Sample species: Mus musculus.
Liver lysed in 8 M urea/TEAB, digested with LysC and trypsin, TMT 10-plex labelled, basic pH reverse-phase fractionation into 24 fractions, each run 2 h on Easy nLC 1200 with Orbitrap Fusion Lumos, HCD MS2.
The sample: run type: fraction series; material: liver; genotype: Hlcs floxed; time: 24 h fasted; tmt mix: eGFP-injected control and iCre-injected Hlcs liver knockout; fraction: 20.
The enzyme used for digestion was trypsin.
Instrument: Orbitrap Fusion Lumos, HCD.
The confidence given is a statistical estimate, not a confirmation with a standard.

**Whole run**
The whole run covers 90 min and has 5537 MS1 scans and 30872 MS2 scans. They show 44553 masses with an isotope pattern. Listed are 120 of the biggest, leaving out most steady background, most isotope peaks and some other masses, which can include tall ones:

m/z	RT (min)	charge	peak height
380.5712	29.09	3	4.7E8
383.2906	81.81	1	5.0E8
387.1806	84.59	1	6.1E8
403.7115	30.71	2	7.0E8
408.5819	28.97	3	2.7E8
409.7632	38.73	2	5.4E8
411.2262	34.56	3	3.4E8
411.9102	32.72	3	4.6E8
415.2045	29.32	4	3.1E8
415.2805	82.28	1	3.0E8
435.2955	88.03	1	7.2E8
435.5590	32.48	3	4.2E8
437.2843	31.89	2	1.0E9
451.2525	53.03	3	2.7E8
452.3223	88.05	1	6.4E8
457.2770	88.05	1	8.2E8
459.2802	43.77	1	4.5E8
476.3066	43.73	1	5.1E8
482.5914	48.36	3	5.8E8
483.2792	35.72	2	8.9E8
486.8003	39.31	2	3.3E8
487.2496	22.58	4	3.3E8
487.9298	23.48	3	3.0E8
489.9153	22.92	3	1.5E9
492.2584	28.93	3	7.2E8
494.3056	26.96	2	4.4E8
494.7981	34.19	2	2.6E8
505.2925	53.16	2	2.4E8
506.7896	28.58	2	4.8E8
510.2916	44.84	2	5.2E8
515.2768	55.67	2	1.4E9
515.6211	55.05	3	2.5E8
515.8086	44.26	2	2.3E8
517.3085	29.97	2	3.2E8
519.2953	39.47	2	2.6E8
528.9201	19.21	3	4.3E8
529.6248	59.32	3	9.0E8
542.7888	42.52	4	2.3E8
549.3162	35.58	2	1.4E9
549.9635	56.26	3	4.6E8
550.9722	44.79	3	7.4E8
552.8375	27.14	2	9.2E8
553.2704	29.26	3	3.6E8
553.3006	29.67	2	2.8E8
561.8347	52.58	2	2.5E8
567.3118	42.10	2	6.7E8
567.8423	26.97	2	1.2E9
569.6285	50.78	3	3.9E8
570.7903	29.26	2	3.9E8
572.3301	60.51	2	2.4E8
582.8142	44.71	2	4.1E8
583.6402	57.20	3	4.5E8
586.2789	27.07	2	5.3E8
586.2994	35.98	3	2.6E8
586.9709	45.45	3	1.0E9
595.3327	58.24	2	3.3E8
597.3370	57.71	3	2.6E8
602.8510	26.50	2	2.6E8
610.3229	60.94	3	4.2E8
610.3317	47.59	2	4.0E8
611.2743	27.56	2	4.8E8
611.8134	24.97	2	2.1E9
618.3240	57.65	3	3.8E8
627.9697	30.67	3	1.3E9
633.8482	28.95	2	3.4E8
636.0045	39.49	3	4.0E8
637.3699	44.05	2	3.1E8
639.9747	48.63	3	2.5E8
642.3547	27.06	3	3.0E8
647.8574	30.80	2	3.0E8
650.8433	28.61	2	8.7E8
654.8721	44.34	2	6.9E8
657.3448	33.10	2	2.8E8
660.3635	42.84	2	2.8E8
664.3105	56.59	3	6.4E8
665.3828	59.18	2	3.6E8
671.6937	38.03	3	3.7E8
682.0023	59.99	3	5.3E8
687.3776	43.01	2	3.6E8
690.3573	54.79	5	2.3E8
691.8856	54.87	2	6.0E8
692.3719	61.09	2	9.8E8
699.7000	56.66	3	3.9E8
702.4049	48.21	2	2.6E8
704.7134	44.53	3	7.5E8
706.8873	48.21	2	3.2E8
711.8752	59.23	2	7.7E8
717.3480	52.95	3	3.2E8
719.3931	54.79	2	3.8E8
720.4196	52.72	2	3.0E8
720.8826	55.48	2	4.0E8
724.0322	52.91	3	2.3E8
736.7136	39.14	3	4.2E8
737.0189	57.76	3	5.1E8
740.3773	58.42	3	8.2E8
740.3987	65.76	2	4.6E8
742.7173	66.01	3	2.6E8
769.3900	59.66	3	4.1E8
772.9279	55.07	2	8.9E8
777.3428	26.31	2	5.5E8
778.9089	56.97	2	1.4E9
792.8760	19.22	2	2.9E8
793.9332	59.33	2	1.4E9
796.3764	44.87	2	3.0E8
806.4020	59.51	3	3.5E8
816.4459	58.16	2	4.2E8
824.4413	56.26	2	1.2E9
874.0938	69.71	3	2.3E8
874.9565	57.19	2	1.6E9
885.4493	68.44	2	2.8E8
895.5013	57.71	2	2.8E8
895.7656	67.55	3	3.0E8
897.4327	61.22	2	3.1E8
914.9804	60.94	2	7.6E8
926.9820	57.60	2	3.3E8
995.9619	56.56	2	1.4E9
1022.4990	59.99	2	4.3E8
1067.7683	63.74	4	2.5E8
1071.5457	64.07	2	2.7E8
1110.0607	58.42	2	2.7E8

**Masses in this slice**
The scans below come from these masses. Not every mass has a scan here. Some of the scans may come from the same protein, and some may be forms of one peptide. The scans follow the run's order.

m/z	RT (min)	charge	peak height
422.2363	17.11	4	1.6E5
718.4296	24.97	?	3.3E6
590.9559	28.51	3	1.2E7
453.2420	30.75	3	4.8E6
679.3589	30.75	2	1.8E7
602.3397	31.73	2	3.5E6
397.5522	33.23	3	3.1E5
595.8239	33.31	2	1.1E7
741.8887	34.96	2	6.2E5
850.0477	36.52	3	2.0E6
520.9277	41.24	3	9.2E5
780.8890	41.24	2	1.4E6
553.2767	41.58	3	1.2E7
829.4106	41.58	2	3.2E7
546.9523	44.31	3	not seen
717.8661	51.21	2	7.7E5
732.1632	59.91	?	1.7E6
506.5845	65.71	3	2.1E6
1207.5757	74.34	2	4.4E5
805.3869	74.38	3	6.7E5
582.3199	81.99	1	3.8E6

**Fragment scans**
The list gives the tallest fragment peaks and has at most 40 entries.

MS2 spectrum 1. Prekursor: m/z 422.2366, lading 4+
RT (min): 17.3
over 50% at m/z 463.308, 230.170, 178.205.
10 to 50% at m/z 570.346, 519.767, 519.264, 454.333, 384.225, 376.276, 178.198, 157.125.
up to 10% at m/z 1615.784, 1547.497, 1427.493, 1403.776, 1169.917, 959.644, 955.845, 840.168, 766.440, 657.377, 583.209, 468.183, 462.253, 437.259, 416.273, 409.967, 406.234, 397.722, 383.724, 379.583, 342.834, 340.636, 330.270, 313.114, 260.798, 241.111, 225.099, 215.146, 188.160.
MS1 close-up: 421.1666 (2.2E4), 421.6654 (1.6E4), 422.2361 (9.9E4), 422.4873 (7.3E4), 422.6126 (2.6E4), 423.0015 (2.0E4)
Identified fragments:
ion	m/z
y1 +K[+229.1629]	376.276
y2 +S	463.308
b3 +K[+229.1629]PD	570.346
b4 +S	657.377
b5(2+) +H	397.722
b7(2+) +QD	519.264
a1	330.270
internal-DSHQ	468.183
tag ion	230.170
b7(2+)+i	519.767
Best candidate: K[+229.1629]PDSHQDSVSK[+229.1629] (strong, 85%) / [+229.1629]-KPDSHQDSVSK[+229.1629] (very weak, 10%)

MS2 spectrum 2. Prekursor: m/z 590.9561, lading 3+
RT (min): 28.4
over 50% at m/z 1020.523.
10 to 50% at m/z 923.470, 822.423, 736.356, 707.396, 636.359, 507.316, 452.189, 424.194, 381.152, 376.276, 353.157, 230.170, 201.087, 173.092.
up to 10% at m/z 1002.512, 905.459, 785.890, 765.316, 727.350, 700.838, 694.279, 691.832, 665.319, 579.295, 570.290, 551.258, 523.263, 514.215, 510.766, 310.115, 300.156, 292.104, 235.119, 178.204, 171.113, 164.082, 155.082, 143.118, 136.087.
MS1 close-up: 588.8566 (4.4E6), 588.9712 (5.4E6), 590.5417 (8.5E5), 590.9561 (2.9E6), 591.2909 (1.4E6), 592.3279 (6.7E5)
Identified fragments:
ion	m/z
y1 +K[+229.1629]	376.276
y2 +M	507.316
y3 +E	636.359
y4 +A	707.396
y5 +D	822.423
y6 +T	923.470
y7 +P	1020.523
y7(2+)	510.766
y8(2+) +H	579.295
y10(2+) +GD	665.319
y11(2+) +A	700.838
y12(2+) +A	736.356
y13(2+) +V	785.890
b2 +AE	201.087
b3 +V	300.156
y6-18	905.459
y7-18	1002.512
y8-18(2+)	570.290
y11-18(2+)	691.832
y12-18(2+)	727.350
a2	173.092
internal-VA-28	143.118
internal-VA	171.113
internal-HP	235.119
internal-GDH	310.115
internal-AGDH	381.152
internal-PTDAE	514.215
tag ion	230.170
Best candidate: AEVAAGDHPTDAEMK[+229.1629] (very strong, 99%)

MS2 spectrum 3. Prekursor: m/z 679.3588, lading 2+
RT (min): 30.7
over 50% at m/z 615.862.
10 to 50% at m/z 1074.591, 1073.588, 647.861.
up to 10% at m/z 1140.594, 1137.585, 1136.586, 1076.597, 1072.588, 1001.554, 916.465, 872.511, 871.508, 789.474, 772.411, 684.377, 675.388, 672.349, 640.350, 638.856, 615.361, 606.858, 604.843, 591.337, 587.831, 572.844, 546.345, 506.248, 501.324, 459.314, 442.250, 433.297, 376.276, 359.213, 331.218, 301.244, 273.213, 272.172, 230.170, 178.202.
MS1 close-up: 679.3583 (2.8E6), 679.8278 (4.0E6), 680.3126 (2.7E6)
Identified fragments:
ion	m/z
y1 +K[+229.1629]	376.276
b1 +[+229.1629]-E	359.213
b2 +M[+15.9949]	506.248
y2-64	459.314
y3-64	546.345
y4-64	675.388
b2-64	442.250
b4-64	684.377
a1	331.218
a3	591.337
tag ion	230.170
Best candidate: [+229.1629]-EM[+15.9949]IESM[+15.9949]K[+229.1629] (strong, 90%)

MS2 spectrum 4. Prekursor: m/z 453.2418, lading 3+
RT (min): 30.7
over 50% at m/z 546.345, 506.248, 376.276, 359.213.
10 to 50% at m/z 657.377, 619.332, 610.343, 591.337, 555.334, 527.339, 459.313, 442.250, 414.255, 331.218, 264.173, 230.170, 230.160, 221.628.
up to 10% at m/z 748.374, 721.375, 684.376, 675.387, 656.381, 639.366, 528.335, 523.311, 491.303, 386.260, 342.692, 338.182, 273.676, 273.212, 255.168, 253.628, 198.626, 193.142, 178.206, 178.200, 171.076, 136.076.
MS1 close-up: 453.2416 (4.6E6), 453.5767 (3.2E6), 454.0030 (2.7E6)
The same neutral mass as scan 3, in a different charge state and at about the same time. Shared peaks include that scan's b1, b2 and y1.
Identified fragments:
ion	m/z
y1 +K[+229.1629]	376.276
y2 +M[+15.9949]	523.311
y3 +S	610.343
b1 +[+229.1629]-E	359.213
b2 +M[+15.9949]	506.248
b3 +I	619.332
b4 +E	748.374
y2-64	459.313
y3-64	546.345
y4-64	675.387
y4-18	721.375
b2-64	442.250
b3-64	555.334
b4-64	684.376
a1	331.218
a3	591.337
tag ion	230.170
Best candidate: [+229.1629]-EM[+15.9949]IESM[+15.9949]K[+229.1629] (very strong, 99%)

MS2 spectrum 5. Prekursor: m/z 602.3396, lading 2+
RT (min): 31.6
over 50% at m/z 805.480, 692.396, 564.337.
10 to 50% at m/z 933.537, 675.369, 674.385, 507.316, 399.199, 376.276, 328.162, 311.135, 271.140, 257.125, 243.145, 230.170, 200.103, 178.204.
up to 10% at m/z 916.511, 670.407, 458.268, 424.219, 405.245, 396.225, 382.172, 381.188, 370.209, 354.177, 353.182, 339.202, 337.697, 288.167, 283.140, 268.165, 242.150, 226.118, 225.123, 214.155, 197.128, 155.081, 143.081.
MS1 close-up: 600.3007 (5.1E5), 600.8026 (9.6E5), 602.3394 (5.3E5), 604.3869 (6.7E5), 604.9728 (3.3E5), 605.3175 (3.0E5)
Identified fragments:
ion	m/z
y1 +K[+229.1629]	376.276
y2 +M	507.316
y3 +G	564.337
y4 +Q	692.396
y5 +I	805.480
y6 +Q	933.537
b2 +AA	143.081
b3 +G	200.103
b4 +A	271.140
b5 +Q	399.199
y4-18	674.385
y4-17	675.369
y6-17	916.511
b5-18	381.188
b5-17	382.172
a4	243.145
internal-QI-28	214.155
internal-QI	242.150
internal-GAQ	257.125
internal-AGAQ	328.162
internal-QIQ	370.209
tag ion	230.170
Best candidate: AAGAQIQGMK[+229.1629] (very strong, 99%)

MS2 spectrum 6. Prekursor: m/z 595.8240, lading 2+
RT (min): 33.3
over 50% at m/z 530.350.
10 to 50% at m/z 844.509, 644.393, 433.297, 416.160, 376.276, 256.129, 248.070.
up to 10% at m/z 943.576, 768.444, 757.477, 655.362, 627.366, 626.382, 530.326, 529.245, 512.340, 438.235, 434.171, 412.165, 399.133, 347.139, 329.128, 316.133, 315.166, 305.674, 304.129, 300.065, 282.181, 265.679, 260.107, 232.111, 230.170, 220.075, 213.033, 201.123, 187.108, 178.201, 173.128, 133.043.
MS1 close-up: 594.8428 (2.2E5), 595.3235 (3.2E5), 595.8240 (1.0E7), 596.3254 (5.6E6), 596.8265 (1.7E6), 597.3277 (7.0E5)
Identified fragments:
ion	m/z
y1 +K[+229.1629]	376.276
y2 +G	433.297
y3 +P	530.350
y4 +N	644.393
y5 +L	757.477
y6 +S	844.509
y7 +V	943.576
b2 +SC[+57.0215]	248.070
b3 +V	347.139
b4 +S	434.171
y3-18	512.340
y4-18	626.382
y4-17	627.366
b3-18	329.128
b4-18	416.160
b5-18	529.245
a2	220.075
internal-SL-28	173.128
internal-VS	187.108
internal-SL	201.123
internal-C[+57.0215]V-28	232.111
internal-C[+57.0215]V	260.107
internal-SLN	315.166
imm C(cam)	133.043
tag ion	230.170
Best candidate: SC[+57.0215]VSLNPGK[+229.1629] (very strong, 99%)

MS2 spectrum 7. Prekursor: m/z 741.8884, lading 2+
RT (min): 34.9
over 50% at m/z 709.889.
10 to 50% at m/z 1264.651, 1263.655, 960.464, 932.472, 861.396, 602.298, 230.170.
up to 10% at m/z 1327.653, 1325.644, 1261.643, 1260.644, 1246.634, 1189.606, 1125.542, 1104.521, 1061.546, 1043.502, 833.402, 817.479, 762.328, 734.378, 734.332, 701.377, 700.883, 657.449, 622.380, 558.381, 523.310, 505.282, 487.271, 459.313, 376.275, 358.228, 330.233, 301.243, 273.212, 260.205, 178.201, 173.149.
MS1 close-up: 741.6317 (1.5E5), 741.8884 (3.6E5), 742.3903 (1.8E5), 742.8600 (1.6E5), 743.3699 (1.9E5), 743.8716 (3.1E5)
Identified fragments:
ion	m/z
y1 +K[+229.1629]	376.275
y2 +M[+15.9949]	523.310
y3 +V	622.380
y7	1125.542
b1 +[+229.1629]-Q	358.228
b2 +E	487.271
b3 +D	602.298
b4 +C[+57.0215]	762.328
b5 +V	861.396
b6 +V	960.464
y2-64	459.313
y3-64	558.381
y4-64	657.449
y5-64	817.479
y7-64	1061.546
b7-64	1043.502
a1	330.233
a4	734.332
a5	833.402
a6	932.472
precursor-64(2+)	709.889
tag ion	230.170
Best candidate: [+229.1629]-QEDC[+57.0215]VVM[+15.9949]K[+229.1629] (very strong, 99%)

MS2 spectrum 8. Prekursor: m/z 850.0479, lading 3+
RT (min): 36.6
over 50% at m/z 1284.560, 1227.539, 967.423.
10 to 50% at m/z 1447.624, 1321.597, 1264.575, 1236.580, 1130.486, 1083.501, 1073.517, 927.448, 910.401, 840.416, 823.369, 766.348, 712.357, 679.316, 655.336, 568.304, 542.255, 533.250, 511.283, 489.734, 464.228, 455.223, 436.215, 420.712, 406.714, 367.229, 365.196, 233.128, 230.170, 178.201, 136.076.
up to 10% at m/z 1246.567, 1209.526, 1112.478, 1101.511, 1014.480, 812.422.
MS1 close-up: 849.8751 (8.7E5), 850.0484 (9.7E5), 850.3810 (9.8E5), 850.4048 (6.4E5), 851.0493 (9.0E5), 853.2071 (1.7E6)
Identified fragments:
ion	m/z
y4	436.215
y6 +GW	679.316
y7 +S	766.348
y8 +G	823.369
y9 +S	910.401
y10 +G	967.423
y11 +Y	1130.486
y12 +P	1227.539
y13 +G	1284.560
y14 +Y	1447.624
b1 +[+229.1629]-H	367.229
b3 +GS	511.283
b4 +G	568.304
b5 +S	655.336
b6 +G	712.357
b7 +Q	840.416
b7(2+)	420.712
b8 +S	927.448
b8(2+)	464.228
b9 +S	1014.480
b10 +S	1101.511
b11 +Y	1264.575
b12 +G	1321.597
y11-18	1112.478
y12-18	1209.526
b8-18(2+)	455.223
b10-18	1083.501
b10-18(2+)	542.255
b11-18	1246.567
a7	812.422
a10	1073.517
a11	1236.580
imm Y	136.076
tag ion	230.170
Best candidate: [+229.1629]-HGSGSGQSSSYGPYGSGSGWSSSR (very strong, 99%)

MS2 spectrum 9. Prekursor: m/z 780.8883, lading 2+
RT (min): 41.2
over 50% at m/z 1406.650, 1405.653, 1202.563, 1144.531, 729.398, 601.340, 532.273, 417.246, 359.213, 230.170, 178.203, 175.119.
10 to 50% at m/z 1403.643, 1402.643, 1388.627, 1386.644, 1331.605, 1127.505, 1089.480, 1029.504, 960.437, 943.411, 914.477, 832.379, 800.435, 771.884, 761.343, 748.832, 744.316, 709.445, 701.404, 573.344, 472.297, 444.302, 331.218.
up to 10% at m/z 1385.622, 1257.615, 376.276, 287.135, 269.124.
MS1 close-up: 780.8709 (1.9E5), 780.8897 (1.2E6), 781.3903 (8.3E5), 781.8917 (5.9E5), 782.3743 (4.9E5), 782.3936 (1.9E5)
Identified fragments:
ion	m/z
y1 +R	175.119
y3 +LE	417.246
y4 +D	532.273
y6 +ND	761.343
y7 +A	832.379
y8 +Q	960.437
y9 +E	1089.480
y10 +L	1202.563
b1 +[+229.1629]-E	359.213
b2 +L	472.297
b3 +E	601.340
b4 +Q	729.398
b5 +A	800.435
b6 +N	914.477
b7 +D	1029.504
b8 +D	1144.531
b9 +L	1257.615
y2-17	287.135
y6-17	744.316
y8-17	943.411
b8-17	1127.505
a1	331.218
a2	444.302
a3	573.344
a4	701.404
precursor-18(2+)	771.884
tag ion	230.170
Best candidate: [+229.1629]-ELEQANDDLER (very strong, 99%)

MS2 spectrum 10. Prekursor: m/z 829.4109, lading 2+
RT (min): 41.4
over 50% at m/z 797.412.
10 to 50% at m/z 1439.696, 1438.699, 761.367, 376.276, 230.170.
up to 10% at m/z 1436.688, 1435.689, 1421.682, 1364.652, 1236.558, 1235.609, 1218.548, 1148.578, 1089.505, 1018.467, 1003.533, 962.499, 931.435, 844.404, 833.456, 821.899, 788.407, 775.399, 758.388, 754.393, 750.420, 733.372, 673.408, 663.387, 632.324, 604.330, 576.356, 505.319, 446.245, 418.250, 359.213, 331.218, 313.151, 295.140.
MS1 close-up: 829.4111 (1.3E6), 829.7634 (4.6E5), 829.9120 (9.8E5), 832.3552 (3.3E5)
Identified fragments:
ion	m/z
y1 +K[+229.1629]	376.276
y2 +E	505.319
y3 +A	576.356
y4 +S	663.387
y5 +S	750.420
b1 +[+229.1629]-E	359.213
b2 +S	446.245
b3 +W	632.324
b4 +E	761.367
y6-64	833.456
y7-64	962.499
y8-64	1148.578
y9-64	1235.609
b5-64	844.404
b6-64	931.435
b7-64	1018.467
b8-64	1089.505
b9-64	1218.548
a1	331.218
a2	418.250
a3	604.330
a4	733.372
precursor-64(2+)	797.412
tag ion	230.170
Best candidate: [+229.1629]-ESWEM[+15.9949]SSAEK[+229.1629] (very strong, 99%)

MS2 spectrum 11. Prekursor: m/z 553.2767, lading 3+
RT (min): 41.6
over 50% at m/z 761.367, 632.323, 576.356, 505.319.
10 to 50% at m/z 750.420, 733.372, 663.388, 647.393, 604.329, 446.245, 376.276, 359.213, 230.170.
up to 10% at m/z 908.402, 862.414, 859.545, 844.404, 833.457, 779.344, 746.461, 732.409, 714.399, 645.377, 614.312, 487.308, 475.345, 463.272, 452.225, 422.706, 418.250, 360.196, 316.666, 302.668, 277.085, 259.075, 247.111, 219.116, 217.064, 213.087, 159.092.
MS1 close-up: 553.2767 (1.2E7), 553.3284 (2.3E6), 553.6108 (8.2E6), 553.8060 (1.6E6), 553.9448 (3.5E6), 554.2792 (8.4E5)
Same neutral mass as scan 10, at another charge and at about the same time. The peaks in common include that scan's b2, b3, b4, y1, y2, y3, y4 and y5.
Identified fragments:
ion	m/z
y1 +K[+229.1629]	376.276
y2 +E	505.319
y3 +A	576.356
y4 +S	663.388
y5 +S	750.420
b1 +[+229.1629]-E	359.213
b2 +S	446.245
b3 +W	632.323
b4 +E	761.367
b5 +M[+15.9949]	908.402
y2-18	487.308
y4-18	645.377
y5-18	732.409
y6-64	833.457
b3-18	614.312
b5-64	844.404
a2	418.250
a3	604.329
a4	733.372
internal-EM[+15.9949]-18	259.075
internal-EM[+15.9949]	277.085
imm W	159.092
tag ion	230.170
Best candidate: [+229.1629]-ESWEM[+15.9949]SSAEK[+229.1629] (very strong, 99%)

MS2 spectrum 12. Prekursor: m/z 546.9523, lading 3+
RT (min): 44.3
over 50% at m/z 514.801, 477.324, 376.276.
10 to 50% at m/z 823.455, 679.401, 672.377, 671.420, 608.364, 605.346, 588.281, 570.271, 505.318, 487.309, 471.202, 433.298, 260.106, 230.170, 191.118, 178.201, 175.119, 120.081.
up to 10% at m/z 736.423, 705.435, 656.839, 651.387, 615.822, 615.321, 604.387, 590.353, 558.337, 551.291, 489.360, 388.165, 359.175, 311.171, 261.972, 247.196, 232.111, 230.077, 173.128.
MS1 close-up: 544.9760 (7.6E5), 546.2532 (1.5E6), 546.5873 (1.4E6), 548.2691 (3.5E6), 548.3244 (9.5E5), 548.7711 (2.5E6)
Identified fragments:
ion	m/z
y1 +K[+229.1629]	376.276
y2 +T	477.324
y3 +M	608.364
y4 +A	679.401
y5 +G	736.423
y6 +S	823.455
b2 +VC[+57.0215]	260.106
b3 +V	359.175
b5 +QT	588.281
y3-18	590.353
b5-18	570.271
a2	232.111
internal-C[+57.0215]VQ	388.165
tag ion	230.170
Best candidate: VC[+57.0215]VQTVESGAMTK[+229.1629] (very strong, 99%)

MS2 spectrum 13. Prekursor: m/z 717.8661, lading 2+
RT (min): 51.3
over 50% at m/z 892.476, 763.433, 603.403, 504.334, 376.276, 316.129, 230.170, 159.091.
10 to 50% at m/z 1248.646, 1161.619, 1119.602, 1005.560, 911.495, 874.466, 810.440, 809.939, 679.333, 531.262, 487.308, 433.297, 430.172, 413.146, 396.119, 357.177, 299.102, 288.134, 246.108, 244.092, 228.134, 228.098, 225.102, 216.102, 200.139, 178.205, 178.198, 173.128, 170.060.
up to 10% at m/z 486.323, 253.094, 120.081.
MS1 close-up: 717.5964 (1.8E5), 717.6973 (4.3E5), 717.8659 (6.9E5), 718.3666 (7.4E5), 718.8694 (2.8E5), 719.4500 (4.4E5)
Identified fragments:
ion	m/z
y1 +K[+229.1629]	376.276
y2 +Q	504.334
y3 +V	603.403
y4 +C[+57.0215]	763.433
y5 +E	892.476
y6 +L	1005.560
y7 +N	1119.602
y8 +E	1248.646
b2 +WE	316.129
b3 +N	430.172
y2-18	486.323
y2-17	487.308
y5-18	874.466
b3-17	413.146
a2	288.134
internal-NL-28	200.139
internal-NL	228.134
internal-EN	244.092
internal-ENL	357.177
imm W	159.091
tag ion	230.170
Best candidate: WENLEC[+57.0215]VQK[+229.1629] (very strong, 99%)

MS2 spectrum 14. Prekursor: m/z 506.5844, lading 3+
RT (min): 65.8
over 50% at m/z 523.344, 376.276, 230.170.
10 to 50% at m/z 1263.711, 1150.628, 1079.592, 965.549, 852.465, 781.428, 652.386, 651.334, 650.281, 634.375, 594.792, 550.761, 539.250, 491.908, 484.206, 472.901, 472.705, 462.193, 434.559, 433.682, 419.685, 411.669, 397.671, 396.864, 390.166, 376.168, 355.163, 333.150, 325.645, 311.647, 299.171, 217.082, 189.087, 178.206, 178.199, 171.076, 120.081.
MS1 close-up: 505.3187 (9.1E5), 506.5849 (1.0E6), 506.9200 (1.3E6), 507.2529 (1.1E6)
Identified fragments:
ion	m/z
y5	650.281
y5(2+)	325.645
y7(2+) +TD	433.682
y8(2+) +T	484.206
tag ion	230.170
Best candidate: [+229.1629]-VYGTTDDLC[+57.0215]SR at M+2 (very weak, 25%)

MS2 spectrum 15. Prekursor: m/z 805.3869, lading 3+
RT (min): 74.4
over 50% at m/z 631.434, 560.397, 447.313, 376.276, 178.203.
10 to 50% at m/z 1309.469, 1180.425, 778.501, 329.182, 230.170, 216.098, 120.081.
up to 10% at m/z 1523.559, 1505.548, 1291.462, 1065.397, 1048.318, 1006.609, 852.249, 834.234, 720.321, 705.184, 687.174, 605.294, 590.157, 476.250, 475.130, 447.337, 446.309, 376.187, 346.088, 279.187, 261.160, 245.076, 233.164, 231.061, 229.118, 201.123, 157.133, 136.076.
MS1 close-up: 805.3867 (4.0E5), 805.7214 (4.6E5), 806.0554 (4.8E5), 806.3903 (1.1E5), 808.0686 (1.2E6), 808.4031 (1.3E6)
Identified fragments:
ion	m/z
y1 +K[+229.1629]	376.276
y2 +A	447.313
y3 +I	560.397
y4 +A	631.434
y5 +F	778.501
y7 +DL	1006.609
b2 +TN	216.098
b3 +L	329.182
b4 +F	476.250
b5 +E	605.294
b6 +D	720.321
b9 +DDD	1065.397
b10 +D	1180.425
b11 +E	1309.469
b13 +VD	1523.559
b11-18	1291.462
b13-18	1505.548
internal-EV-28	201.123
internal-EV	229.118
internal-DD	231.061
internal-LF-28	233.164
internal-ED	245.076
internal-LF	261.160
internal-DDD	346.088
internal-DLF	376.187
internal-EDDD	475.130
imm F	120.081
tag ion	230.170
Best candidate: TNLFEDDDDDEVDLFAIAK[+229.1629] (very strong, 99%)

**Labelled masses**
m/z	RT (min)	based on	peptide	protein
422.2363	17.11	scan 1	K[+229.1629]PDSHQDSVSK[+229.1629] (site uncertain)	Washc2
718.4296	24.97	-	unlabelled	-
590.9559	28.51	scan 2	AEVAAGDHPTDAEMK[+229.1629]	Fkbp4
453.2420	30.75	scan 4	[+229.1629]-EM[+15.9949]IESM[+15.9949]K[+229.1629]	Nnt
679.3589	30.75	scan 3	[+229.1629]-EM[+15.9949]IESM[+15.9949]K[+229.1629]	Nnt
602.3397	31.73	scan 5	AAGAQIQGMK[+229.1629]	Nnt
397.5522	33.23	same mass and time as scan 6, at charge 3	SC[+57.0215]VSLNPGK[+229.1629]	Mrc1
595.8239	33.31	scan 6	SC[+57.0215]VSLNPGK[+229.1629]	Mrc1
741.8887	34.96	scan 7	[+229.1629]-QEDC[+57.0215]VVM[+15.9949]K[+229.1629]	Mrc1
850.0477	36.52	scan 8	[+229.1629]-HGSGSGQSSSYGPYGSGSGWSSSR	HRNR of Homo sapiens, a contaminant
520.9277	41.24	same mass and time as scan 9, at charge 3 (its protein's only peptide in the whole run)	[+229.1629]-ELEQANDDLER	Nde1 (or a close relative) (rests on one peptide)
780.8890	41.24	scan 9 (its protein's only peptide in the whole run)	[+229.1629]-ELEQANDDLER	Nde1 (or a close relative) (rests on one peptide)
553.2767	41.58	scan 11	[+229.1629]-ESWEM[+15.9949]SSAEK[+229.1629]	Fkbp4
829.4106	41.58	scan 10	[+229.1629]-ESWEM[+15.9949]SSAEK[+229.1629]	Fkbp4
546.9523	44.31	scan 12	VC[+57.0215]VQTVESGAMTK[+229.1629]	Idh2
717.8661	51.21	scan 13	WENLEC[+57.0215]VQK[+229.1629]	Mrc1
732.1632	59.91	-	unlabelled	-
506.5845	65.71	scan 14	[+229.1629]-VYGTTDDLC[+57.0215]SR at M+2 (only a guess)	Mrc1, if the peptide is right
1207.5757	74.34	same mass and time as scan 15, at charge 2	TNLFEDDDDDEVDLFAIAK[+229.1629]	Washc2
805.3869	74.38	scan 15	TNLFEDDDDDEVDLFAIAK[+229.1629]	Washc2
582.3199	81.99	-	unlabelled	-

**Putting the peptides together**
- Scans 1 and 15: 2 peptides of WASH complex subunit 2 (Washc2, Q6PGL7). These scans cover residues 656-674 and 1213-1223 of its 1334 residues.
- Scans 2, 10 and 11: 2 peptides of Peptidyl-prolyl cis-trans isomerase FKBP4 (Fkbp4, P30416). These scans cover residues 257-266 and 427-441 of its 458 residues.
- Scans 3, 4 and 5: 2 peptides of NAD(P) transhydrogenase, mitochondrial (Nnt, Q61941). These scans cover residues 108-117 and 332-338 of its 1086 residues.
- Scans 6, 7 and 13: 3 peptides of Macrophage mannose receptor 1 (Mrc1, Q61830). These scans cover residues 315-323, 327-335 and 460-467 of its 1456 residues. Scan 14 may belong here too.